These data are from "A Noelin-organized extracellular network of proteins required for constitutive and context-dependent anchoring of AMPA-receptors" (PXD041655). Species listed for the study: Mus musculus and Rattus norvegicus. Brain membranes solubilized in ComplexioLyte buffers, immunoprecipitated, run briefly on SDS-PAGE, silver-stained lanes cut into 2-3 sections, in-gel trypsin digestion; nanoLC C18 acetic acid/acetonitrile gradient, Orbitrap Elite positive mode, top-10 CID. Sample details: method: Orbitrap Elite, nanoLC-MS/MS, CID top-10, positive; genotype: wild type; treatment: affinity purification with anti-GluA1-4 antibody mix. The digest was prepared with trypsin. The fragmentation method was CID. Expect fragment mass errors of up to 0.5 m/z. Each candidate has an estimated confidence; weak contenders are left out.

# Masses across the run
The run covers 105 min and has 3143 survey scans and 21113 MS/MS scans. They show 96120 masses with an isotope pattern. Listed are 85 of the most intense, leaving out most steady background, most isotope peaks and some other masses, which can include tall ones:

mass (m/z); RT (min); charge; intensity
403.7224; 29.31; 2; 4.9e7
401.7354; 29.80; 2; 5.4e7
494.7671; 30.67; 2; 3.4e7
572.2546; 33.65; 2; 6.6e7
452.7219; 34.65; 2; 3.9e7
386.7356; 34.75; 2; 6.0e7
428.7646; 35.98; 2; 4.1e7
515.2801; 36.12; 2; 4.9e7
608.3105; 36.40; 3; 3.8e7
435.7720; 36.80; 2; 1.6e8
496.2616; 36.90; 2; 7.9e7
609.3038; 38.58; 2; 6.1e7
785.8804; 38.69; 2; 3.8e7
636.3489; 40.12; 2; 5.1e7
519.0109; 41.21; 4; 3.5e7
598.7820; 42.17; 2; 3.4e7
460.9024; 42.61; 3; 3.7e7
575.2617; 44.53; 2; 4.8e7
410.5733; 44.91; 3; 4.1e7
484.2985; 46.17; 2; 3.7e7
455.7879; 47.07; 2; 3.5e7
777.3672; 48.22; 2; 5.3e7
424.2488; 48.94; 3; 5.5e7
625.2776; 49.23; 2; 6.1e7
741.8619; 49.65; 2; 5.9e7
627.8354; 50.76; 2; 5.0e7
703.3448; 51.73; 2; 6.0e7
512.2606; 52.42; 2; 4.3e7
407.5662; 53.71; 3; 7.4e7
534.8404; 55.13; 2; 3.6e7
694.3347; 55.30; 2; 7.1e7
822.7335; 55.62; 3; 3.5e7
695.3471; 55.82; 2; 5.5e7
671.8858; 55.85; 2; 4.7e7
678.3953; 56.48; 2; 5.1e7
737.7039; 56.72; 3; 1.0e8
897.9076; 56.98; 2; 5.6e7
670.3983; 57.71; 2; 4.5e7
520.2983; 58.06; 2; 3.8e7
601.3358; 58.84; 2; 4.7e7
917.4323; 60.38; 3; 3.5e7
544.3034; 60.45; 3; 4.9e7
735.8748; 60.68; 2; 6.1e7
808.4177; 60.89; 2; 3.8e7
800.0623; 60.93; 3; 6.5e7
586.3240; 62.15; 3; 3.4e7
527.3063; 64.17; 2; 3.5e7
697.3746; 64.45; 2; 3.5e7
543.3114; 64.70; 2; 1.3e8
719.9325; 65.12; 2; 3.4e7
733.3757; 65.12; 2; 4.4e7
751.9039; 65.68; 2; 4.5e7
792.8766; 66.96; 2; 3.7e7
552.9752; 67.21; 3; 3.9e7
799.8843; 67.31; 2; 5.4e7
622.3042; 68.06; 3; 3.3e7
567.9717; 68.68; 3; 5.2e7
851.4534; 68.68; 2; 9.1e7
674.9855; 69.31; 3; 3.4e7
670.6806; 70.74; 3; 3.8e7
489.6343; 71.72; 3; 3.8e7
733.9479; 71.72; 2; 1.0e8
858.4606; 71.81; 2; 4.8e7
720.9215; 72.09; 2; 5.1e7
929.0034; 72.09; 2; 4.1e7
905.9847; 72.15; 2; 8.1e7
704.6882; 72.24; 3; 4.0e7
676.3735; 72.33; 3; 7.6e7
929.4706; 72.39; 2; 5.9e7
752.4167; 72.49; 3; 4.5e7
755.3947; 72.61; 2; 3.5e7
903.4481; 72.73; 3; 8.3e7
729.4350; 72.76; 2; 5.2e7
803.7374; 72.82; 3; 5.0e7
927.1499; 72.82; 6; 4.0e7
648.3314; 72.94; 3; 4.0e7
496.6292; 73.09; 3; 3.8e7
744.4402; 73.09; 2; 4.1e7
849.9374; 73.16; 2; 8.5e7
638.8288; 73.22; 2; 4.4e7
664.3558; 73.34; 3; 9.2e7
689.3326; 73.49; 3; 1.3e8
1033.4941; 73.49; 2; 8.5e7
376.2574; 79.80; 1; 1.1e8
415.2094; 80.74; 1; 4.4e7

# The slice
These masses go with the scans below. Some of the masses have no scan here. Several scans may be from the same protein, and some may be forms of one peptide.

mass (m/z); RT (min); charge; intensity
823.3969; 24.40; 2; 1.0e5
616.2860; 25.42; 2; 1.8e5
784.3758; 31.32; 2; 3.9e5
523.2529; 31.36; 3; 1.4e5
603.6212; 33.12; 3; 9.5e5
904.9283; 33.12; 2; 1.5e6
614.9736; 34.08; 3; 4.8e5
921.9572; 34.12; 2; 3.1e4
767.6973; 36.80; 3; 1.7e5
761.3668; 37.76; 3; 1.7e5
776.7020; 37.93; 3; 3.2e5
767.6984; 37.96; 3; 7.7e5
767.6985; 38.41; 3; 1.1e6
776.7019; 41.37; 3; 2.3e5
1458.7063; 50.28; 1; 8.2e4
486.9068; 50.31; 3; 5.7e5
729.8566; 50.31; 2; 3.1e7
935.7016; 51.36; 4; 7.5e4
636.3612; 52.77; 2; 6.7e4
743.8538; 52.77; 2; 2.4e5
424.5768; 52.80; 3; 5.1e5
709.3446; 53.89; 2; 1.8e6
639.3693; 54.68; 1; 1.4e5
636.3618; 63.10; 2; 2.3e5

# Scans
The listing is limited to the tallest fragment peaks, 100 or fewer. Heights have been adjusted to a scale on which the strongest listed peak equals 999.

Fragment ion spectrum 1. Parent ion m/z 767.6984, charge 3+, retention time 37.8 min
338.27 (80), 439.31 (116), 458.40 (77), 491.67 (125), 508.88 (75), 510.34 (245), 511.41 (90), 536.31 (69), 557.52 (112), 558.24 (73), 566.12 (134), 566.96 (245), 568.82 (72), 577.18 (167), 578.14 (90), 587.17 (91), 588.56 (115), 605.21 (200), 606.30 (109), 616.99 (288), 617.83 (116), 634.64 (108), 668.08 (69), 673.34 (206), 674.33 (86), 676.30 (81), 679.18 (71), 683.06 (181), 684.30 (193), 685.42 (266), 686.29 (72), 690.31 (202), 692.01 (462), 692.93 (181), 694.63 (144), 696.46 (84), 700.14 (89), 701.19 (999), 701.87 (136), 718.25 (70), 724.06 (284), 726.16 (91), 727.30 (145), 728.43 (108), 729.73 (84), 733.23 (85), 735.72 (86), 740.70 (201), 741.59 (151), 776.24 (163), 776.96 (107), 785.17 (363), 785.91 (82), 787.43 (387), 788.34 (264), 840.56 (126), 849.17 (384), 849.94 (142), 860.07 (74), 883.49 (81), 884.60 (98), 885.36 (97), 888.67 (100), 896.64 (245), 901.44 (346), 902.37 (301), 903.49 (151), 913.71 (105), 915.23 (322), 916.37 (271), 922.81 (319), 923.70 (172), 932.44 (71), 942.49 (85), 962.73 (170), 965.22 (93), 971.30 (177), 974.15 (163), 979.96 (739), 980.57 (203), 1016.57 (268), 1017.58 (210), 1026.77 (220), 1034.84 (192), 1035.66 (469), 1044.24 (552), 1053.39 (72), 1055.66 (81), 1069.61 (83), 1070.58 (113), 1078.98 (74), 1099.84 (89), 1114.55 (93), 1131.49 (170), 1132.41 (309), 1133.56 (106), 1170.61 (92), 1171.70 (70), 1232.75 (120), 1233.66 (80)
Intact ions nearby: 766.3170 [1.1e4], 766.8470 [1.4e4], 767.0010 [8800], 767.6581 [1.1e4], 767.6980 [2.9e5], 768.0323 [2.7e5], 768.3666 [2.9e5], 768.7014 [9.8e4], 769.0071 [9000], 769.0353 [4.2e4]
Fragment annotation: 338.27 y2, 439.31 y3, 510.34 y4, 511.41 y4 iso1, 605.21 b5, 616.99 y10^2, 673.34 y5, 674.33 y5 iso1, 692.01 y12-H2O^2, 701.19 y12^2, 785.17 y14^2, 788.34 y6, 849.17 y15^2, 896.64 b16^2, 901.44 b8, 916.37 y7, 922.81 y16^2, 979.96 y17^2, 1069.61 b10, 1131.49 y9, 1170.61 b11, 1171.70 b11 iso1
ID: NTQNFKPAPATNTQN(deam)YATYR
P(correct): 40%
Lower-ranked matches: NTQNFKPAPATNTQ(deam)NYATYR (30%); NTQNFKPAPATN(deam)TQNYATYR (25%)

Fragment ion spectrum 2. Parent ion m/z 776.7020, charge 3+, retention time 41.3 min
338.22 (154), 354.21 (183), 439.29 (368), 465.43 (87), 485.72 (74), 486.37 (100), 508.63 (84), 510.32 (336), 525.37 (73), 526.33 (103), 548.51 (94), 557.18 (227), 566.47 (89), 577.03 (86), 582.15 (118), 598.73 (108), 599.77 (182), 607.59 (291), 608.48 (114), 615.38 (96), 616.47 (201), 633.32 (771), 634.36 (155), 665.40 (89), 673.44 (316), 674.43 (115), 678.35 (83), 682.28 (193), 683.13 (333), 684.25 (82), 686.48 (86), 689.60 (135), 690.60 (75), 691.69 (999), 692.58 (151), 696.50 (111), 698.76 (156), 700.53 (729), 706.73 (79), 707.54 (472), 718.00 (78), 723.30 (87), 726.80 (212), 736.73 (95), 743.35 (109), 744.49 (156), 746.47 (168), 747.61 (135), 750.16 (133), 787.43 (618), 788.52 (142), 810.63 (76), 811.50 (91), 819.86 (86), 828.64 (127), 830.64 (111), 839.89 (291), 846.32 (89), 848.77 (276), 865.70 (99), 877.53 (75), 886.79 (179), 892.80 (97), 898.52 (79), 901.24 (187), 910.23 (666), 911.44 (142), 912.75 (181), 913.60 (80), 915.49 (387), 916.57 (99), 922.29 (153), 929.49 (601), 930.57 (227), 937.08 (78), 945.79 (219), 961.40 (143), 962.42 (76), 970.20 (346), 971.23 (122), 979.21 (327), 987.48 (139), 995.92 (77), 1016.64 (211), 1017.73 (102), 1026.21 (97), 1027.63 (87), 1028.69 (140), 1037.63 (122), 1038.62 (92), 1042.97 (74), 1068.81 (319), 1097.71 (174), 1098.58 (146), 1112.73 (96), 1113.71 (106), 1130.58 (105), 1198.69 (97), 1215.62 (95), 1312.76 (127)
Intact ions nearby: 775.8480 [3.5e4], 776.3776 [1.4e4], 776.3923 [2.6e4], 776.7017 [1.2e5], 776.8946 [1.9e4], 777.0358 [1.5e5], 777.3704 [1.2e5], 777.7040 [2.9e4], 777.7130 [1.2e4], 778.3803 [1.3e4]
Fragment annotation: 338.22 y2, 354.21 b3-H2O, 439.29 y3, 465.43 b8^2, 510.32 y4, 599.77 b11^2, 616.47 y10^2, 633.32 b5, 634.36 b5 iso1, 673.44 y5, 674.43 y5 iso1, 700.53 y12^2, 707.54 b13^2, 787.43 y6, 788.52 y6 iso1, 828.64 b15^2, 848.77 y15^2, 898.52 y7-NH3, 910.23 b16^2, 915.49 y7, 916.57 y7 iso1, 922.29 y16^2, 929.49 b8, 930.57 b8 iso1, 945.79 b17^2, 970.20 y17-H2O^2, 979.21 y17^2, 995.92 b18^2, 1016.64 y8, 1017.73 y8 iso1, 1042.97 y18^2, 1130.58 y9, 1198.69 b11, 1312.76 b12
ID: (fo)-NTQNFKPAPATNTQNYATYR
P(correct): 70%
Lower-ranked matches: NT(fo)QNFKPAPATNTQNYATYR (15%)

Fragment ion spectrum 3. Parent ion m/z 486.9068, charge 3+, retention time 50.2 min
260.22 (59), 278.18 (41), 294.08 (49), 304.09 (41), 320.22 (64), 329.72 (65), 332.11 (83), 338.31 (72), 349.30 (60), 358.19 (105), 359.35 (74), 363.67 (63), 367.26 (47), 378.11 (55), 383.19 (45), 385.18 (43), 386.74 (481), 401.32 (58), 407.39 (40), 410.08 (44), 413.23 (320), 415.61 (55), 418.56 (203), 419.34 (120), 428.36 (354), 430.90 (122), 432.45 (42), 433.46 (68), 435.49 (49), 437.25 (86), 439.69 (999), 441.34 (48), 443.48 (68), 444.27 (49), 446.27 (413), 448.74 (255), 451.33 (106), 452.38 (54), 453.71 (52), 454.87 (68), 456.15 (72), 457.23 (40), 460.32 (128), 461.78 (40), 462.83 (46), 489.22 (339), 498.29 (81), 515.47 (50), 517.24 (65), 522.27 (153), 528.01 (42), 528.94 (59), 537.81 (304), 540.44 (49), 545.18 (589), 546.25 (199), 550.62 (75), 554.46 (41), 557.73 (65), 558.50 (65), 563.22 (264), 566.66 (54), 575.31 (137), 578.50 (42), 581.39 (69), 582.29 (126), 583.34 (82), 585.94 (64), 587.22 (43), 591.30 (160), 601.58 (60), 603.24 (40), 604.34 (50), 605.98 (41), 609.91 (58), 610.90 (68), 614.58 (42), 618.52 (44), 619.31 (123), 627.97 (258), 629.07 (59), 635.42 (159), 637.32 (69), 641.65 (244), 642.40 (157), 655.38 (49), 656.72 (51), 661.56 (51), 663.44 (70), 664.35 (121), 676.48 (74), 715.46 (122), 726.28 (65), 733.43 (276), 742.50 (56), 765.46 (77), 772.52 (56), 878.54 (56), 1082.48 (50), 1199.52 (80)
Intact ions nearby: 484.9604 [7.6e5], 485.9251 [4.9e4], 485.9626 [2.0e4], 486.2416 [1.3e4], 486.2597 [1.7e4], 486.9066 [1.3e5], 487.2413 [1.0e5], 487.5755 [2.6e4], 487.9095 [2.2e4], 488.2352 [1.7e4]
Fragment annotation: 260.22 y2, 332.11 b3-H2O, 358.19 y7-H2O^2, 367.26 y7^2, 428.36 y4-H2O, 439.69 y8-H2O^2, 446.27 y4, 448.74 y8^2, 489.22 y9-H2O^2, 498.29 y9^2 or b9-H2O^2, 545.18 b5-H2O, 546.25 b5-H2O iso1, 563.22 b5, 575.31 y5, 591.30 b11-H2O^2, 627.97 y11-H2O^2, 664.35 b12^2, 676.48 y6, 726.28 b6, 733.43 y7, 1199.52 b11
ID: EGYNVYGTESVKI
P(correct): 99%

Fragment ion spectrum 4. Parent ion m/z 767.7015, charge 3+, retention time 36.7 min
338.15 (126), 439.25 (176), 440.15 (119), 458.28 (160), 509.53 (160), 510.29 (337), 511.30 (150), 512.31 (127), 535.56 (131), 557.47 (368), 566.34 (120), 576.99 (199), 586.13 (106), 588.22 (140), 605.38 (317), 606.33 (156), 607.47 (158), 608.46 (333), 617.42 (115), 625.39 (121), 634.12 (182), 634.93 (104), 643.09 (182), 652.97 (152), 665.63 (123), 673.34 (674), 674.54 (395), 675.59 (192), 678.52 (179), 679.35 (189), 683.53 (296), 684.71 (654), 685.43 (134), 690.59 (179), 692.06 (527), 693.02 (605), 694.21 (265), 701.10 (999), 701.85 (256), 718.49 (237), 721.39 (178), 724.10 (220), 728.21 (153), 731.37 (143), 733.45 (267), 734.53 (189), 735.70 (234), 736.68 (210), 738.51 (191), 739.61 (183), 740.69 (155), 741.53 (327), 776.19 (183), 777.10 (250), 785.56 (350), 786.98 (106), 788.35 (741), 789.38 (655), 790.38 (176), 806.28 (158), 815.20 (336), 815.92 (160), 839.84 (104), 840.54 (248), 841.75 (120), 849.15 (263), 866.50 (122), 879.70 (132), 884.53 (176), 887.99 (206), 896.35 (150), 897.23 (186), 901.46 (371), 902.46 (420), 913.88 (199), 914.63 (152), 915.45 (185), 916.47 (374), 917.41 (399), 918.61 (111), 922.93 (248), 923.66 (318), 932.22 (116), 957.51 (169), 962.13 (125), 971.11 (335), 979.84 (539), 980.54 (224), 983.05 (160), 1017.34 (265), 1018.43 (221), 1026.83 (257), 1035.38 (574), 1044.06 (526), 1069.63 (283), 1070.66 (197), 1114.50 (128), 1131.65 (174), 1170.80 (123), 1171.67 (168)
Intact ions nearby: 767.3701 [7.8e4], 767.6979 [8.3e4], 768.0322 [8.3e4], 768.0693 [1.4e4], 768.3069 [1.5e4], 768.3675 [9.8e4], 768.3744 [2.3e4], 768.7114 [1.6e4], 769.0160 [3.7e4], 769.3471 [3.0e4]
Fragment annotation: 338.15 y2, 439.25 y3, 458.28 b4, 510.29 y4, 511.30 y4 iso1, 535.56 b10^2, 588.22 b5-NH3, 605.38 b5, 606.33 b5 iso1, 673.34 y5, 701.10 y12^2, 733.45 b6, 788.35 y6, 815.20 b15^2, 849.15 y15^2, 896.35 b16^2, 901.46 b8, 916.47 y7, 922.93 y16^2 or b17-H2O^2, 932.22 b17^2, 979.84 y17^2, 980.54 b9-H2O, 1069.63 b10, 1070.66 b10 iso1, 1114.50 y9-NH3, 1131.65 y9
ID: NTQNFKPAPATNTQN(deam)YATYR
P(correct): 95%

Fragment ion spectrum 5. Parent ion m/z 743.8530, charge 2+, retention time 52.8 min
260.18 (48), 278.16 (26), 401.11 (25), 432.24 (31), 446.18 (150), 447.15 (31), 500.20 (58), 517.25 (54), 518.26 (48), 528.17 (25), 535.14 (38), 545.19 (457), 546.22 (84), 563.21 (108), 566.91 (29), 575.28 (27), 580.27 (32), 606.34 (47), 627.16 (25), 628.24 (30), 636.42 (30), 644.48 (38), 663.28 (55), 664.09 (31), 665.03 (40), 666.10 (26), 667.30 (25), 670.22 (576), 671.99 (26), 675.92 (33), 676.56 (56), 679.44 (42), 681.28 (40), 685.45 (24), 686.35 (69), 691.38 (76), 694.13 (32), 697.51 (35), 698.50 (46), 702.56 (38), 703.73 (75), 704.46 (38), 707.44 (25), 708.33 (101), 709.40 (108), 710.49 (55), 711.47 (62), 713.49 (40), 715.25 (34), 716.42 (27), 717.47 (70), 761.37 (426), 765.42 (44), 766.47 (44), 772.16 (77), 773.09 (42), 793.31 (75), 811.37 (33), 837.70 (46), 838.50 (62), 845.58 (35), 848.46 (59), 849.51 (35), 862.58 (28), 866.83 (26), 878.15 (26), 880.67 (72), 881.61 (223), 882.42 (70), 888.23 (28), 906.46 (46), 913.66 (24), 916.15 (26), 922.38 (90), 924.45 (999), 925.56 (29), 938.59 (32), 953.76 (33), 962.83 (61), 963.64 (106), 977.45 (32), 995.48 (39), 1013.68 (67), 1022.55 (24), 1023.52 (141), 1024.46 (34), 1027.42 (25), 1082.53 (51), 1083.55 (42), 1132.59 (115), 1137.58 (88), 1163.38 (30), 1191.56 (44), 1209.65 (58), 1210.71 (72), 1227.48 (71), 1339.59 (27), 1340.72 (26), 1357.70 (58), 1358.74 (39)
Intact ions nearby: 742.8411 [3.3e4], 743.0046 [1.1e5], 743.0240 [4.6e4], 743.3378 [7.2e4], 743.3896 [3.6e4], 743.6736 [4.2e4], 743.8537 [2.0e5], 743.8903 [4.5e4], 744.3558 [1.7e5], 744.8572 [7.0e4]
Compared with scan 3, this peptide measures about 27.99 Da heavier. Recurring here: that scan's b5 and y2. Moved by the same mass: scan 3's b11 to 1227.48, y7 to 761.37.
Fragment annotation: 260.18 y2, 446.18 b4-H2O, 535.14 a5, 545.19 b5-H2O, 563.21 b5, 670.22 y12-H2O^2, 686.35 y6-H2O, 708.33 b6-H2O, 709.40 b6-NH3, 710.49 b6-NH3 iso1, 761.37 y7, 906.46 y8-H2O, 924.45 y8, 925.56 y8 iso1, 995.48 b9-H2O, 1023.52 y9, 1024.46 y9 iso1, 1137.58 y10, 1227.48 b11, 1339.59 y12-H2O, 1340.72 y12-H2O iso1, 1357.70 y12, 1358.74 y12 iso1
ID: EGYNVYGTES(fo)VKI
P(correct): 55%
Lower-ranked matches: EGYNVYGT(fo)ESVKI (30%)

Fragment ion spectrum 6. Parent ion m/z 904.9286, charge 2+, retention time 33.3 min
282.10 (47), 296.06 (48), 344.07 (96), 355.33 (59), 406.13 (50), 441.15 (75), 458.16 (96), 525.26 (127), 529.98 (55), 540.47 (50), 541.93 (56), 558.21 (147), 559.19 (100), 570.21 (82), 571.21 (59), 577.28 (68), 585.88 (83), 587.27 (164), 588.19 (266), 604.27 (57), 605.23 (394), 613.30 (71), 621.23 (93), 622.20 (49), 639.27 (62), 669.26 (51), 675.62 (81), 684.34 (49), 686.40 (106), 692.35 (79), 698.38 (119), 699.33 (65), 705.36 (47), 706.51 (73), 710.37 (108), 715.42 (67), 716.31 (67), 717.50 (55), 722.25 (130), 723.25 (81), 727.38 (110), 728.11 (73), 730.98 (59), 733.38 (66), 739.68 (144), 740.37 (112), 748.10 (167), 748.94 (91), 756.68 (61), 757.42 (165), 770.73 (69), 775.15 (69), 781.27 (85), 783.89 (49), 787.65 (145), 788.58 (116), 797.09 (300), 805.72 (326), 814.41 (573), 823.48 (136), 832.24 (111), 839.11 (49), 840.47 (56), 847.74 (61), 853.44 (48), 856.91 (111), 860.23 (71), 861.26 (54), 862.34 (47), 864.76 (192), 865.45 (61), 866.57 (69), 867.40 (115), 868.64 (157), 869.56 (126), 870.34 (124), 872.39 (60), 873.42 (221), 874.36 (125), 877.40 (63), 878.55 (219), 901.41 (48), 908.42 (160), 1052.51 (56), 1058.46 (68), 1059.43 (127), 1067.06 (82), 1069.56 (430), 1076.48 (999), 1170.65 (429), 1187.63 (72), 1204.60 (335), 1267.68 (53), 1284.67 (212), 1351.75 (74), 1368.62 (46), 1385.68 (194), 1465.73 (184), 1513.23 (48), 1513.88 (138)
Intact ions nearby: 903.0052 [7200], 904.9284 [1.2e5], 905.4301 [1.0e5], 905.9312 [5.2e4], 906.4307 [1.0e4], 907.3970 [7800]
Against scan 4, the neutral mass is about 492.24 Da lighter. Recurring here: that scan's b4, b5, b6, b8 and b10. Shifted by that mass: that scan's y6 to 296.06 (y2 here), y9 to 639.27 (y5 here).
Fragment annotation: 296.06 y2, 344.07 b3, 406.13 y3-H2O, 441.15 b4-NH3, 458.16 b4, 525.26 y4, 577.28 a5, 585.88 b11^2, 587.27 b5-H2O, 588.19 b5-NH3, 605.23 b5, 621.23 y5-H2O, 639.27 y5, 705.36 a6, 715.42 b6-H2O, 722.25 y6-H2O, 733.38 b6, 740.37 y6, 757.42 b14^2, 814.41 b15^2, 901.41 b8, 908.42 y8, 1052.51 b10-NH3, 1058.46 y10-H2O, 1069.56 b10, 1076.48 y10, 1170.65 b11, 1187.63 y11-NH3, 1204.60 y11, 1267.68 b12-NH3, 1284.67 b12, 1351.75 y12, 1368.62 b13-NH3, 1385.68 b13, 1465.73 y13, 1513.88 b14
ID: NTQNFKPAPATNTQNY
P(correct): 99%

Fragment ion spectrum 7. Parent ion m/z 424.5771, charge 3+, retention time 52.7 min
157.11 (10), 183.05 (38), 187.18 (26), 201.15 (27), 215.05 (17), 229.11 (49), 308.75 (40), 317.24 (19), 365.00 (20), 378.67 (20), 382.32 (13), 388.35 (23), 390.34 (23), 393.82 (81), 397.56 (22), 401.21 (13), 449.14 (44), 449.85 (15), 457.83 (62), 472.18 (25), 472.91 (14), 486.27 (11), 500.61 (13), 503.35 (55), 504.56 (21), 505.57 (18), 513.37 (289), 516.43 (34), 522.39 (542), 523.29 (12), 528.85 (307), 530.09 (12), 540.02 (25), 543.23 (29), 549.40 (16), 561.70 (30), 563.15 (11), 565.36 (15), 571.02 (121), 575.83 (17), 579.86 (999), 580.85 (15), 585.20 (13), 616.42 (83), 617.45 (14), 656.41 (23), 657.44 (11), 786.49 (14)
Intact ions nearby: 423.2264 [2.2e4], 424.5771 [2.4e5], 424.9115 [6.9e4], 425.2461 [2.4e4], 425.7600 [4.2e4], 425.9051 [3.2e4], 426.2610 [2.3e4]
Fragment annotation: 201.15 a2, 229.11 b2, 308.75 y5^2, 388.35 y3, 393.82 y7^2, 457.83 y8^2, 503.35 y4, 513.37 y9-H2O^2, 522.39 y9^2, 543.23 b5, 571.02 y10-H2O^2, 579.86 y10^2, 616.42 y5, 617.45 y5 iso1, 656.41 b6, 657.44 b6 iso1
ID: LS(fo)EQGILDKLK
P(correct): 85%

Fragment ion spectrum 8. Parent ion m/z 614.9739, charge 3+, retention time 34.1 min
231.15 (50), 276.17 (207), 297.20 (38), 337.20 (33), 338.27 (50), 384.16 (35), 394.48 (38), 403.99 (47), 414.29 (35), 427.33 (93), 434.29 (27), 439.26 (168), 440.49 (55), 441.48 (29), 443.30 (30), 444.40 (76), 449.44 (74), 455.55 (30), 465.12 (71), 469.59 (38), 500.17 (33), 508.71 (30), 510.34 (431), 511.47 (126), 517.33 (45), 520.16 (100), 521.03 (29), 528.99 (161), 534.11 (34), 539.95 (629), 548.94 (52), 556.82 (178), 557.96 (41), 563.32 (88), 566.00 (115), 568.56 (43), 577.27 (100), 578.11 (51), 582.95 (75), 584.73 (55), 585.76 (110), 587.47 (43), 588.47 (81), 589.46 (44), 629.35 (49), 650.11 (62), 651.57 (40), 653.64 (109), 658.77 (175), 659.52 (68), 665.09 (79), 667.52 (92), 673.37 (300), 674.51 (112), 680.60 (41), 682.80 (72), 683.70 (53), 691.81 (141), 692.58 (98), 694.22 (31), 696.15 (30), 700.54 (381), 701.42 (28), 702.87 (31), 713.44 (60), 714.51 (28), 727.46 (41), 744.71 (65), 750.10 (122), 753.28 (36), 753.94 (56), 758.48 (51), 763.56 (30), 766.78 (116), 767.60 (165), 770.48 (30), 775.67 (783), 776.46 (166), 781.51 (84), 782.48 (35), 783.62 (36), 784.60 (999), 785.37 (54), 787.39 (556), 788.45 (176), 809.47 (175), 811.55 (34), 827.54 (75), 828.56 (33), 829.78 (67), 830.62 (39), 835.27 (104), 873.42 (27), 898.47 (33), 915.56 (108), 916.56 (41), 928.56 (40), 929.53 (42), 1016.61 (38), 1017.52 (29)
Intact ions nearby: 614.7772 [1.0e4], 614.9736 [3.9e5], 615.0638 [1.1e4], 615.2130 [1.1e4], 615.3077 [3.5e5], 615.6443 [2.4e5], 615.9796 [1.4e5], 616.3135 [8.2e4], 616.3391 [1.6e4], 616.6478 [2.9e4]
Compared with scan 4, the neutral mass is about 458.18 Da lighter. The peaks in common include that scan's y2, y3, y4 and y5. Shifted by that mass, divided by the ion's charge: that scan's b15^2 to 585.76 (b11^2 here), b16^2 to 667.52 (b12^2 here).
Fragment annotation: 276.17 b2, 338.27 y2, 414.29 b8^2, 427.33 b4-NH3, 439.26 y3, 510.34 y4, 511.47 y4 iso1, 528.99 b10^2, 556.82 y9-H2O^2, 566.00 y9^2 or y15^3, 585.76 b11^2, 667.52 b12^2, 673.37 y5, 674.51 y5 iso1, 700.54 y12^2, 713.44 b7, 714.51 b7 iso1, 784.60 y14^2, 787.39 y6, 788.45 y6 iso1, 809.47 b8-H2O, 827.54 b8, 828.56 b8 iso1, 835.27 b15^2, 898.47 y7-NH3, 915.56 y7, 916.56 y7 iso1, 928.56 b9, 1016.61 y8, 1017.52 y8 iso1
ID: FKPAPATNTQNYATYR
P(correct): 99%

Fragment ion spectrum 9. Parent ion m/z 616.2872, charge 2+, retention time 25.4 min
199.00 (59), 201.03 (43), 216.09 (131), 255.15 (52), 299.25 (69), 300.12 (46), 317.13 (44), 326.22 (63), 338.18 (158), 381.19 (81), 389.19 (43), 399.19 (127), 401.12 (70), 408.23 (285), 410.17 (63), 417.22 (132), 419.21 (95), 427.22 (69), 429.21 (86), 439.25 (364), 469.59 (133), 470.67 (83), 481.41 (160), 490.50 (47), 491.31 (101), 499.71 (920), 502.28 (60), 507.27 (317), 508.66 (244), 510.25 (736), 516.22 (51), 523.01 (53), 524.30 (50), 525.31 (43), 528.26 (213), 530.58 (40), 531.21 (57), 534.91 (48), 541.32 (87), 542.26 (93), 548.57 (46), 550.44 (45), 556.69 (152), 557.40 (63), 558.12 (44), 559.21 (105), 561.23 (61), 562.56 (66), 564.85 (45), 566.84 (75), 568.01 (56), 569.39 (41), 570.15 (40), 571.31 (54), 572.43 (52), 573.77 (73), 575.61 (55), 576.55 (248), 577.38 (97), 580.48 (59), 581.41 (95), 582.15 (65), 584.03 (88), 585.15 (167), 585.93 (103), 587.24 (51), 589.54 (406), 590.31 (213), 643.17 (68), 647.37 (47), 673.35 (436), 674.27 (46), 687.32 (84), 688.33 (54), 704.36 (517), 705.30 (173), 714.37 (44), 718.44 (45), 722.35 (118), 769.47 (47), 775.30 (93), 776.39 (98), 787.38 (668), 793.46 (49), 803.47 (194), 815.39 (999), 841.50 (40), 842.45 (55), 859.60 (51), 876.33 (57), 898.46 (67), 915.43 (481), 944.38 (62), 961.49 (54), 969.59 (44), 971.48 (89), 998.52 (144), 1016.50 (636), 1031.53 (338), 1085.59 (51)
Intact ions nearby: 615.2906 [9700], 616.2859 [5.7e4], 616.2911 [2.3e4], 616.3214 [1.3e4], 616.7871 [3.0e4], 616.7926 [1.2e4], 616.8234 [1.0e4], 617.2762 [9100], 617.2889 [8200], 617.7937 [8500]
Against scan 8, the neutral mass is about 611.34 Da lighter. Recurring here: that scan's y2, y3, y4, y5, y6, y7 and y8. Shifted by that mass: that scan's b8 to 216.09 (b2 here), b9 to 317.13 (b3 here).
Fragment annotation: 199.00 b2-NH3, 216.09 b2, 317.13 b3, 338.18 y2, 417.22 a4, 427.22 b4-H2O, 439.25 y3, 508.66 y8^2, 510.25 y4, 531.21 a5, 541.32 b5-H2O, 542.26 b5-NH3, 559.21 b5, 673.35 y5, 674.27 y5 iso1, 704.36 b6-H2O, 722.35 b6, 775.30 b7-H2O, 776.39 b7-NH3, 787.38 y6, 793.46 b7, 876.33 b8-H2O, 898.46 y7-NH3, 915.43 y7, 998.52 y8-H2O, 1016.50 y8
ID: TNTQNYATYR
P(correct): 99%

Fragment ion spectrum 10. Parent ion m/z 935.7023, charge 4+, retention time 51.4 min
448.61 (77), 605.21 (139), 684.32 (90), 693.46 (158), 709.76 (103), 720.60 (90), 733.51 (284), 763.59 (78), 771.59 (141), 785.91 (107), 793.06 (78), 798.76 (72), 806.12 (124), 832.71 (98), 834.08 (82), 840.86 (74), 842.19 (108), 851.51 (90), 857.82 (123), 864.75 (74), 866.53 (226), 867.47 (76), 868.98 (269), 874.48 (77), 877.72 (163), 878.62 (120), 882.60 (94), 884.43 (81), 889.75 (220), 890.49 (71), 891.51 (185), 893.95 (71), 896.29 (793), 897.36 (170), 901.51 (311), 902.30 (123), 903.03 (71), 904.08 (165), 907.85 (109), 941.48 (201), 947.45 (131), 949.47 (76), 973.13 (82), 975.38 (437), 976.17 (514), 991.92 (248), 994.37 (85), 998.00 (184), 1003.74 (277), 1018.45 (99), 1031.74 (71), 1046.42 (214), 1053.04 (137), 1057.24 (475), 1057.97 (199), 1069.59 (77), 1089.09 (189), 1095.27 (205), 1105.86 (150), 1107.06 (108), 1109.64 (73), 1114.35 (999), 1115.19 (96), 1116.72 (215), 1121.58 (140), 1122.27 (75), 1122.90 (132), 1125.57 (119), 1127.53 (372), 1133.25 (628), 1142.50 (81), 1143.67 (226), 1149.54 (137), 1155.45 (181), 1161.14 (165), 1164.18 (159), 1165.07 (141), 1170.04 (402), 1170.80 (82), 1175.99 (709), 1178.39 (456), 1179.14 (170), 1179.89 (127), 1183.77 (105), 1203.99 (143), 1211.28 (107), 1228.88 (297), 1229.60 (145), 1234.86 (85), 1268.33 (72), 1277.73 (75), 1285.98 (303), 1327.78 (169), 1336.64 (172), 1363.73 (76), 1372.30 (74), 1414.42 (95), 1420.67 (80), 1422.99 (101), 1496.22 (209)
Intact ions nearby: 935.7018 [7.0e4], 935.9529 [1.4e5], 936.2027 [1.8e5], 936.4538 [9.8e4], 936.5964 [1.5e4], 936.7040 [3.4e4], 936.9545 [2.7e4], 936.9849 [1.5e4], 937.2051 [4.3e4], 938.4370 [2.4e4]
Against scan 6, this peptide measures about 1930.94 Da heavier. The peaks in common include scan 6's b5, b8 and b10.
Fragment annotation: 605.21 b5, 693.46 b13^2, 733.51 y7 or b6, 889.75 y15^2, 896.29 b16^2 or y8, 901.51 b8, 947.45 y25^3, 975.38 y17^2, 1057.24 y18^2, 1069.59 b10, 1109.64 y10, 1114.35 y19^2, 1175.99 y31^3, 1178.39 y20^2, 1228.88 y21^2, 1234.86 b22^2, 1285.98 y22^2, 1420.67 y25^2, 1422.99 b25^2
ID: NTQNFKPAPATNTQNYATYREGYNVYGTESVKI
P(correct): 99%

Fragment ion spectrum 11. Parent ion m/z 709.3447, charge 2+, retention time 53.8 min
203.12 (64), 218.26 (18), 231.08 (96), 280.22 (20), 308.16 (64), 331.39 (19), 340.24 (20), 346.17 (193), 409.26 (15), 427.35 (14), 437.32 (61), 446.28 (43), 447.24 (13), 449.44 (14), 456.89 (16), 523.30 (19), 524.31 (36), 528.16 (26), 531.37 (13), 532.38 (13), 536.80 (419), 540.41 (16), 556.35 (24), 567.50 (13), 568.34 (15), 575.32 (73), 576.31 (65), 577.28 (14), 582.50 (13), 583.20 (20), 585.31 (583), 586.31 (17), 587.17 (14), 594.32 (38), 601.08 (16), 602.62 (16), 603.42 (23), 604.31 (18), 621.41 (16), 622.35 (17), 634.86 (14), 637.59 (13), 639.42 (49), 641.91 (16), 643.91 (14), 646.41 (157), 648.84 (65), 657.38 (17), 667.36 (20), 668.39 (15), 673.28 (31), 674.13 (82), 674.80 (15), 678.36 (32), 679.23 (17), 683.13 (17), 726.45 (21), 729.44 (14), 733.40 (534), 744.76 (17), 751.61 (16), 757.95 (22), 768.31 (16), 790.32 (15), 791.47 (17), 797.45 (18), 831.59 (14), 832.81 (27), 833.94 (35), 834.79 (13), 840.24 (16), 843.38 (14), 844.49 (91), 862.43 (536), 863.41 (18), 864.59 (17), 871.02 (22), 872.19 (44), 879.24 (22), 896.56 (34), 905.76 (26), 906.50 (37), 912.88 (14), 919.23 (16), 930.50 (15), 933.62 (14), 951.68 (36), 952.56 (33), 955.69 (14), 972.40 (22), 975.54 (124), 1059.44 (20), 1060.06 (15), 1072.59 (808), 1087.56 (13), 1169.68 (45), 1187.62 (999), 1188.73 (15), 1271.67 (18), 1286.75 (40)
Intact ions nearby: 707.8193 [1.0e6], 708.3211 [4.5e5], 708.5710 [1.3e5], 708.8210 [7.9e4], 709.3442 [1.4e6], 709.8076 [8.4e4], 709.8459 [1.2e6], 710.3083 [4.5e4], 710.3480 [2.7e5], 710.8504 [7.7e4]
Fragment annotation: 203.12 a2, 231.08 b2, 346.17 b3, 446.28 y4, 447.24 y4 iso1, 536.80 y10^2, 556.35 b5, 575.32 y5, 585.31 y11-H2O^2, 594.32 y11^2, 646.41 y6, 667.36 b6-H2O, 733.40 y7, 844.49 y8-H2O, 862.43 y8, 863.41 y8 iso1, 972.40 b9, 975.54 y9, 1072.59 y10, 1169.68 y11-H2O, 1187.62 y11, 1188.73 y11 iso1, 1286.75 y12
ID: MVS(fo)PIESAEDLAK
P(correct): 90%

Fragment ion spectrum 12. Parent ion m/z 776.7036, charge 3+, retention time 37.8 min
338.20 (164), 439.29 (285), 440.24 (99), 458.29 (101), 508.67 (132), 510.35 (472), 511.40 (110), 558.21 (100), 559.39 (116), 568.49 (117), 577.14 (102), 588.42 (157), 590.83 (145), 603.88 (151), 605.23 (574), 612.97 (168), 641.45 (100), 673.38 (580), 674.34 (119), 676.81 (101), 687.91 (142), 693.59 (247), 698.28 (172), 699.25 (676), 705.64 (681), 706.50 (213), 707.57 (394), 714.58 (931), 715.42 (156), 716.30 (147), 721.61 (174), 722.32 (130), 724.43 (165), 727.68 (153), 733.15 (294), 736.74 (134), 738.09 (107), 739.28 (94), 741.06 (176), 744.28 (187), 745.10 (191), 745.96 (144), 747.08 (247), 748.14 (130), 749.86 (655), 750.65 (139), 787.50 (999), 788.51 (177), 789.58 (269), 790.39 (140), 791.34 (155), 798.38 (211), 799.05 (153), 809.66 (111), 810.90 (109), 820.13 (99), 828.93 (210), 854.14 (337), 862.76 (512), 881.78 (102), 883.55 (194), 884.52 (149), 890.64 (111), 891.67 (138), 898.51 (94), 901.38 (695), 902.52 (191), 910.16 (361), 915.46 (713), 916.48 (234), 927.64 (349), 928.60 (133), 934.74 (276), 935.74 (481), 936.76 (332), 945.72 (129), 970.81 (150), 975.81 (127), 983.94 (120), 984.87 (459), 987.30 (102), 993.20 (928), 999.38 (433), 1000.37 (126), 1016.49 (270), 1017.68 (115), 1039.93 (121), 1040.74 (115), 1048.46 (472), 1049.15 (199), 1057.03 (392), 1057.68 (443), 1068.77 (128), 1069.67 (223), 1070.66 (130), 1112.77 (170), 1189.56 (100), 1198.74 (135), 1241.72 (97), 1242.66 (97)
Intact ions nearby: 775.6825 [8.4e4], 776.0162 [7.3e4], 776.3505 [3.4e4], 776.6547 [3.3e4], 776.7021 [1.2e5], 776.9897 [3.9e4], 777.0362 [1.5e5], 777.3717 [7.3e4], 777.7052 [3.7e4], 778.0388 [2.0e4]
Relative to scan 4, the neutral mass is about 27.01 Da heavier. The peaks in common include scan 4's b5, b8, b10, y2, y3, y4 and y5. Shifted by that mass, divided by the ion's charge: scan 4's b16^2 to 910.16, b17^2 to 945.72, y12^2 to 714.58, y15^2 to 862.76, y17^2 to 993.20.
Fragment annotation: 338.20 y2, 439.29 y3, 458.29 b4 or y7^2, 510.35 y4, 511.40 y4 iso1, 605.23 b5, 673.38 y5, 674.34 y5 iso1, 707.57 b13^2, 714.58 y12^2, 749.86 y13^2, 787.50 y6, 788.51 y6 iso1, 798.38 y14^2, 862.76 y15^2, 901.38 b8, 902.52 b8 iso1, 910.16 b16^2, 915.46 y7, 916.48 y7 iso1, 935.74 y16^2, 945.72 b17^2, 993.20 y17^2, 1016.49 y8, 1017.68 y8 iso1, 1057.03 y18^2, 1069.67 b10, 1070.66 b10 iso1, 1198.74 b11
ID: NTQNFKPAPAT(fo)NTQNYATYR
P(correct): 90%

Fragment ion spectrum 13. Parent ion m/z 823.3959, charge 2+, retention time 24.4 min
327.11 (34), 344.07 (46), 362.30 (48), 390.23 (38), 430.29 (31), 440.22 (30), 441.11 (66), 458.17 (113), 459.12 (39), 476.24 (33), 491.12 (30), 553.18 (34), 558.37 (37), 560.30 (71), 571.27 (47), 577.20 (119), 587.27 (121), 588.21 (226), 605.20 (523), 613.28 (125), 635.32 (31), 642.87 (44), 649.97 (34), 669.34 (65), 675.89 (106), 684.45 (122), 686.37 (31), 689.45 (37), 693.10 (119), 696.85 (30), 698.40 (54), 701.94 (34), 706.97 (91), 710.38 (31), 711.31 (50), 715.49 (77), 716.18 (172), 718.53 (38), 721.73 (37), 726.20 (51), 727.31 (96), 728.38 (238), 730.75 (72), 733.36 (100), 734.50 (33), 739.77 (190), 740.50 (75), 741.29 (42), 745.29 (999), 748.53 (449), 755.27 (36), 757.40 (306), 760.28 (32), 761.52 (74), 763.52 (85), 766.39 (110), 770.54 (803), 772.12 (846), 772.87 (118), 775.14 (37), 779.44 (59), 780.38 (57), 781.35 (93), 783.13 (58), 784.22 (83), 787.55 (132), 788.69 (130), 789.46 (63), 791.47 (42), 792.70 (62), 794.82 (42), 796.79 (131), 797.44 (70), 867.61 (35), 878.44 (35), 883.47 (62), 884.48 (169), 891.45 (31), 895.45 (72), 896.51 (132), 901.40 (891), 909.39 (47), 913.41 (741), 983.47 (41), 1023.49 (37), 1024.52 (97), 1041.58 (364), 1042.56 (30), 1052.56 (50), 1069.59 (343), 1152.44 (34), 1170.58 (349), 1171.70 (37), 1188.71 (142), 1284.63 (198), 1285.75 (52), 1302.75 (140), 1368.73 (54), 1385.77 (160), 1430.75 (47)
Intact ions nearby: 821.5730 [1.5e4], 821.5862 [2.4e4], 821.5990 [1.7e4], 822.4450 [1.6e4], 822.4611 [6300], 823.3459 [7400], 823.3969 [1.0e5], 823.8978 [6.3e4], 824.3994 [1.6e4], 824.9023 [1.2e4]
Against scan 6, the neutral mass is about 163.07 Da lighter. Recurring here: scan 6's b4, b5, b6, b8, b10, b11, b12 and b13. Shifted by that mass: scan 6's y4 to 362.30 (y3 here), y5 to 476.24 (y4 here), y6 to 577.20 (y5 here), y8 to 745.29 (y7 here), y10 to 913.41 (y9 here).
Fragment annotation: 327.11 b3-NH3, 362.30 y3, 430.29 a4, 440.22 b4-H2O, 441.11 b4-NH3, 458.17 b4, 476.24 y4, 560.30 y5-NH3, 577.20 y5, 587.27 b5-H2O, 588.21 b5-NH3, 605.20 b5, 706.97 y13-H2O^2, 716.18 y13^2 or b6-NH3, 727.31 y7-H2O, 728.38 y7-NH3, 733.36 b6, 734.50 b6 iso1, 745.29 y7, 757.40 b14^2 or y14-H2O^2, 766.39 y14^2, 883.47 b8-H2O, 884.48 b8-NH3, 895.45 y9-H2O, 896.51 y9-NH3, 901.40 b8, 913.41 y9, 1023.49 y10-H2O, 1024.52 y10-NH3, 1041.58 y10, 1042.56 y10 iso1, 1052.56 b10-NH3, 1069.59 b10, 1170.58 b11, 1171.70 b11 iso1, 1188.71 y11, 1284.63 b12, 1285.75 b12 iso1, 1302.75 y12, 1368.73 b13-NH3, 1385.77 b13, 1430.75 y13
ID: NTQNFKPAPATNTQN
P(correct): 99%

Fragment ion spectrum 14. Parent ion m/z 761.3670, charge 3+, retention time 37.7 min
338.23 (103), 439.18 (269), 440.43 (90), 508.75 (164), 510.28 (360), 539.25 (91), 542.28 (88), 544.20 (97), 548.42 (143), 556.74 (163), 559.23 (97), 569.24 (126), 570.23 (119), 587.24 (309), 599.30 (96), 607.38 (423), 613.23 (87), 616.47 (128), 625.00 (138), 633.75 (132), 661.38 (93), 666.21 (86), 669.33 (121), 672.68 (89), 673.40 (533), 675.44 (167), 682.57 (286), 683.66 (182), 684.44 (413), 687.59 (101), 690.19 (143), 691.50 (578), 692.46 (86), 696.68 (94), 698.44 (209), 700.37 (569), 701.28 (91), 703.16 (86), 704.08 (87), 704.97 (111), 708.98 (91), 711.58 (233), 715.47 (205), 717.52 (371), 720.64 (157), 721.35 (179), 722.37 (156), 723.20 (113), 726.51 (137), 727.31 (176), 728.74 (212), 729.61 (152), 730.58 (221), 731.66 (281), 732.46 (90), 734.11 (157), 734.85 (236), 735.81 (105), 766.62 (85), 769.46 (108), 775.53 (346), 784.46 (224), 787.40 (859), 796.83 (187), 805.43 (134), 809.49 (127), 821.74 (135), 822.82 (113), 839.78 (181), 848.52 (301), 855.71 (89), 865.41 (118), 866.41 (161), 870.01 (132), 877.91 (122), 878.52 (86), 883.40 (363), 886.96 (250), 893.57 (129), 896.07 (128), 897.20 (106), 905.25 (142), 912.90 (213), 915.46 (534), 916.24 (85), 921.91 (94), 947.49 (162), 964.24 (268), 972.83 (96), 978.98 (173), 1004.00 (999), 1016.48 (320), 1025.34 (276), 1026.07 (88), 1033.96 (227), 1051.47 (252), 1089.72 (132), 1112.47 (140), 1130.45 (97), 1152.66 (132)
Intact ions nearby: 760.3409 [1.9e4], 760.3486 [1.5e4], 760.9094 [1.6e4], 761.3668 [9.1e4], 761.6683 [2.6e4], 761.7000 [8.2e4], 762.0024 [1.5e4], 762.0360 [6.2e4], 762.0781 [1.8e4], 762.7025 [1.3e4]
Against scan 4, this peptide measures about 19.00 Da lighter. The peaks in common include scan 4's y2, y3, y4 and y5. Moved by the same mass, divided by the ion's charge: that scan's b15^2 to 805.43, b16^2 to 886.96.
Fragment annotation: 338.23 y2, 439.18 y3, 510.28 y4, 569.24 b5-H2O, 587.24 b5, 616.47 y10^2, 673.40 y5, 684.44 b13^2, 700.37 y12^2, 784.46 y14^2 or a7, 787.40 y6, 805.43 b15^2, 848.52 y15^2, 865.41 b8-H2O, 866.41 b8-NH3, 883.40 b8, 886.96 b16^2, 915.46 y7, 978.98 y17^2, 1016.48 y8, 1051.47 b10, 1112.47 y9-H2O, 1130.45 y9, 1152.66 b11
ID: NT(-h2o)QNFKPAPATNTQNYATYR
P(correct): 80%

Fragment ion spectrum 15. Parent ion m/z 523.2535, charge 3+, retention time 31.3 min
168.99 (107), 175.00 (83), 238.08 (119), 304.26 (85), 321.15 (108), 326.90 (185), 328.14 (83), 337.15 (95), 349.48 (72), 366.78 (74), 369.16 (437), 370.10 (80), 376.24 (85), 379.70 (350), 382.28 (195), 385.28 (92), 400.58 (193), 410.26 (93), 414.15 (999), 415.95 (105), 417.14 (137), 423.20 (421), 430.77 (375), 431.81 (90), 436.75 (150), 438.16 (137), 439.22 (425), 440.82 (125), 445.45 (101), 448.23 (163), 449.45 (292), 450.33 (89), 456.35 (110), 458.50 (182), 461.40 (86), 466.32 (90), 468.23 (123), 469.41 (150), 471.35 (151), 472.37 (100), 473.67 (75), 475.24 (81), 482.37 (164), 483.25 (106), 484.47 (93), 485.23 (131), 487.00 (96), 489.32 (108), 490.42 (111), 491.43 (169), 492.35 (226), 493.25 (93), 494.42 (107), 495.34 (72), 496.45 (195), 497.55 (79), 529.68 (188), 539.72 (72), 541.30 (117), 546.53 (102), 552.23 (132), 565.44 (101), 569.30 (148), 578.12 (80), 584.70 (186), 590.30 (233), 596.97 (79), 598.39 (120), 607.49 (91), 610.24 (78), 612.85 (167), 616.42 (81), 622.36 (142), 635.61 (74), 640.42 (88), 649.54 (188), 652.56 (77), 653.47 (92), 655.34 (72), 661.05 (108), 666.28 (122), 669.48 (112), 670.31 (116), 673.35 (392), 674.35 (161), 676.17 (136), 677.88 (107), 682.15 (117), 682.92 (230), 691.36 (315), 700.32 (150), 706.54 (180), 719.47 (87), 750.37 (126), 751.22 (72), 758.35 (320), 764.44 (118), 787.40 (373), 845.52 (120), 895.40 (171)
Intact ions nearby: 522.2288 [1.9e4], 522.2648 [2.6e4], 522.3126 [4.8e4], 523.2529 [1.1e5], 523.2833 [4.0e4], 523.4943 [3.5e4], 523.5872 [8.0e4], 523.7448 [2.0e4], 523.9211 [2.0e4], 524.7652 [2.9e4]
Compared with scan 8, the neutral mass is about 275.16 Da lighter. Recurring here: that scan's y3, y5, y6 and y12^2. Shifted by that mass, divided by the ion's charge: scan 8's b7 to 438.16 (b5 here), b8 to 552.23 (b6 here), b9 to 653.47 (b7 here), b11^2 to 448.23 (b9^2 here).
Fragment annotation: 175.00 y1, 337.15 b4, 438.16 b5, 439.22 y3, 448.23 b9^2, 458.50 y7^2, 552.23 b6, 565.44 b11^2, 653.47 b7, 655.34 y5-H2O, 673.35 y5, 674.35 y5 iso1, 700.32 y12^2, 787.40 y6, 895.40 b9
ID: PAPATNTQNYATYR
P(correct): 99%

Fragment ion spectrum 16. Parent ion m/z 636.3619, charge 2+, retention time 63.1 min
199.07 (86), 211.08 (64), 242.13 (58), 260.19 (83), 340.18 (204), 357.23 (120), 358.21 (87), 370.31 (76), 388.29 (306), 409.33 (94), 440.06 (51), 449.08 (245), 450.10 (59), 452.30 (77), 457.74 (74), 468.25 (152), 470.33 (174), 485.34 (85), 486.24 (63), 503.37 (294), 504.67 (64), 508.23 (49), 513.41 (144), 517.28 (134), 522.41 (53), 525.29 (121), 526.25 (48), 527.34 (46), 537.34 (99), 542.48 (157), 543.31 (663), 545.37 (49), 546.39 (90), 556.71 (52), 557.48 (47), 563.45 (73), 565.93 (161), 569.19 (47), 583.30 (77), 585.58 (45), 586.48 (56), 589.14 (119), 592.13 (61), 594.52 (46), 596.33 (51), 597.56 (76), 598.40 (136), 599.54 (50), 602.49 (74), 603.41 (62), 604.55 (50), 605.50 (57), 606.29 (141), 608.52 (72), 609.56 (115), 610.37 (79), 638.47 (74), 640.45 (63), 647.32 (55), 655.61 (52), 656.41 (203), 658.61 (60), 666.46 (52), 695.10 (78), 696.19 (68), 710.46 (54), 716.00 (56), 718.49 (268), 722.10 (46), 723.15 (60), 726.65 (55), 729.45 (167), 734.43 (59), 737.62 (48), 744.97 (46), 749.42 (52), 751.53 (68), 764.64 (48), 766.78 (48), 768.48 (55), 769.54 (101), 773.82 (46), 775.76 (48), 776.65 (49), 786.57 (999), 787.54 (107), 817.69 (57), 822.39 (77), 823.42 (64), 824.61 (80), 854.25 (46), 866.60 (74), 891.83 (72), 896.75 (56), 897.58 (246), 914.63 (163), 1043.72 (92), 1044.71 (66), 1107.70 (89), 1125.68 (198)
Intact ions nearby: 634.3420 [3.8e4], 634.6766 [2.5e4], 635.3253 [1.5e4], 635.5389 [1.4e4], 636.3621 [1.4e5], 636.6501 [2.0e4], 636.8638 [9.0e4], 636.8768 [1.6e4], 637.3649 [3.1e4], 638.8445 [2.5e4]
Same neutral mass as scan 7, in a different charge state, but 10 min later. A modification may sit on another residue here, which would move the fragments between the two sites. Shared peaks include scan 7's b5, b6, y3 and y4.
Fragment annotation: 211.08 b2-H2O, 260.19 y2, 340.18 b3-H2O, 358.21 b3, 370.31 y3-H2O, 388.29 y3, 468.25 b4-H2O, 485.34 y4-H2O, 503.37 y4, 525.29 b5-H2O, 543.31 b5, 565.93 y10^2, 598.40 y5-H2O, 599.54 y5-H2O iso1, 656.41 b6, 729.45 y6, 751.53 b7-H2O, 768.48 y7-H2O, 769.54 b7 or y7-NH3, 786.57 y7, 787.54 y7 iso1, 897.58 y8-NH3, 914.63 y8, 1043.72 y9, 1044.71 y9 iso1, 1107.70 b10-H2O, 1125.68 b10
ID: (fo)-LSEQGILDKLK
P(correct): 90%

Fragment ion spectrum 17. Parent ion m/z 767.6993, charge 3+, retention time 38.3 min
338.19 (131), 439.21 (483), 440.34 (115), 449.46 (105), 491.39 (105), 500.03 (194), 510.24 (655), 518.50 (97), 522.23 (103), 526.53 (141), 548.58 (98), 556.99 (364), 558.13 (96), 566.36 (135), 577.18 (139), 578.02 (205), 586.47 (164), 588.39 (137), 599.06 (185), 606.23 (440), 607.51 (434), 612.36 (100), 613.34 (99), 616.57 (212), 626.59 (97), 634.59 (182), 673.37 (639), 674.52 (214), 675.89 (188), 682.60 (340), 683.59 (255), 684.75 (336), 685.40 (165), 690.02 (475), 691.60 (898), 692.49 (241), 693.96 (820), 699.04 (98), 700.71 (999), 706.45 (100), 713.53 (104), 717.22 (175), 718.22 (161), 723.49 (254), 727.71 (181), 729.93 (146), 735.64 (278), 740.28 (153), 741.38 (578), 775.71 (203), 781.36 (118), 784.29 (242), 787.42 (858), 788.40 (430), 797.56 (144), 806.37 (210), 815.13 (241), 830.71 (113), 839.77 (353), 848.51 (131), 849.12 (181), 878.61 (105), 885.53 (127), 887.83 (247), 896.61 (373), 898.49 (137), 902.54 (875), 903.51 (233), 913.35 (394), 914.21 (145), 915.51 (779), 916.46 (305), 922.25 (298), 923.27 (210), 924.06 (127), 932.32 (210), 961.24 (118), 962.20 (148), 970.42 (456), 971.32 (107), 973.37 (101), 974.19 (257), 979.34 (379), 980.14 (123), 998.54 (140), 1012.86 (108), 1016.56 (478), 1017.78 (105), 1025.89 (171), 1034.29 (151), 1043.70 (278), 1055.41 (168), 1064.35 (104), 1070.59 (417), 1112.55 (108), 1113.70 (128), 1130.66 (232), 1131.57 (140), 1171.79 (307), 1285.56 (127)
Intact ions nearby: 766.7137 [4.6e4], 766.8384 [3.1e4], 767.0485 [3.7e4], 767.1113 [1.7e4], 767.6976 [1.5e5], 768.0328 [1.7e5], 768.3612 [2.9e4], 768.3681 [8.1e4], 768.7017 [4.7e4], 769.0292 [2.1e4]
The same precursor as scan 4, but 2 min later. A modification may sit on another residue here, which would move the fragments between the two sites. Recurring here: scan 4's b15^2, b16^2, y2, y3, y4, y5, y12^2 and y17^2.
Fragment annotation: 338.19 y2, 439.21 y3, 440.34 y3 iso1, 510.24 y4, 586.47 b11^2, 606.23 b5, 616.57 y10^2, 673.37 y5, 674.52 y5 iso1, 693.96 b13^2, 700.71 y12^2, 706.45 a6, 787.42 y6, 788.40 y6 iso1, 815.13 b15^2, 848.51 y15^2, 896.61 b16^2, 898.49 y7-NH3, 902.54 b8, 903.51 b8 iso1, 915.51 y7, 916.46 y7 iso1, 922.25 y16^2, 979.34 y17^2, 998.54 y8-H2O, 1016.56 y8, 1043.70 y18^2, 1070.59 b10, 1112.55 y9-H2O, 1130.66 y9, 1131.57 y9 iso1
ID: NTQN(deam)FKPAPATNTQNYATYR
P(correct): 65%
Lower-ranked matches: N(deam)TQNFKPAPATNTQNYATYR (20%); NTQ(deam)NFKPAPATNTQNYATYR (10%)

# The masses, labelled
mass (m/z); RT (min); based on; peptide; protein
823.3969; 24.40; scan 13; NTQNFKPAPATNTQN; Gria3
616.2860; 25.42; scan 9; TNTQNYATYR; Gria3
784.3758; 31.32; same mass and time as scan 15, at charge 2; PAPATNTQNYATYR; Gria3
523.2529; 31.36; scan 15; PAPATNTQNYATYR; Gria3
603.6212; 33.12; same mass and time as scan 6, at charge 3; NTQNFKPAPATNTQNY; Gria3
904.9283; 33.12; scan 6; NTQNFKPAPATNTQNY; Gria3
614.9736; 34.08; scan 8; FKPAPATNTQNYATYR; Gria3
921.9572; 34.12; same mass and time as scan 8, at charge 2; FKPAPATNTQNYATYR; Gria3
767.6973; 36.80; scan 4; NTQNFKPAPATNTQN(deam)YATYR; Gria3
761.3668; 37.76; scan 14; NT(-h2o)QNFKPAPATNTQNYATYR (uncertain); Gria3, if the peptide is right
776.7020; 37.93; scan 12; NTQNFKPAPAT(fo)NTQNYATYR; Gria3
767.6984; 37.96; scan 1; NTQNFKPAPATNTQN(deam)YATYR (site uncertain); Gria3
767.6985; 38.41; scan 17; NTQN(deam)FKPAPATNTQNYATYR (site uncertain); Gria3
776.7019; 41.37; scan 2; (fo)-NTQNFKPAPATNTQNYATYR (site uncertain); Gria3
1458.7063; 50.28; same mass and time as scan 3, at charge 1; EGYNVYGTESVKI; Gria3
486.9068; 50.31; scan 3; EGYNVYGTESVKI; Gria3
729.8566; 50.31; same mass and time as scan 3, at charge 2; EGYNVYGTESVKI; Gria3
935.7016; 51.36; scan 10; NTQNFKPAPATNTQNYATYREGYNVYGTESVKI; Gria3
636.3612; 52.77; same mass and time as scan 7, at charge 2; LS(fo)EQGILDKLK; Gria3
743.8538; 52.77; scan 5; EGYNVYGTES(fo)VKI (site uncertain); Gria3
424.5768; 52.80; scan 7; LS(fo)EQGILDKLK; Gria3
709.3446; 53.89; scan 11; MVS(fo)PIESAEDLAK; Gria3 (or a close relative)
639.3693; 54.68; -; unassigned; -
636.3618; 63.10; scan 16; (fo)-LSEQGILDKLK; Gria3

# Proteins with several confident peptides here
- Scans 1, 2, 3, 4, 5, 6, 7, 8, 9, 10, 11, 12, 13, 15, 16 and 17: 10 peptides of Glutamate receptor 3 (Gria3, Q9Z2W9). These scans cover residues 655-667, 779-789 and 856-888 of its 888 residues. 1 of the peptides could also come from a close relative. Scan 14 may belong here too.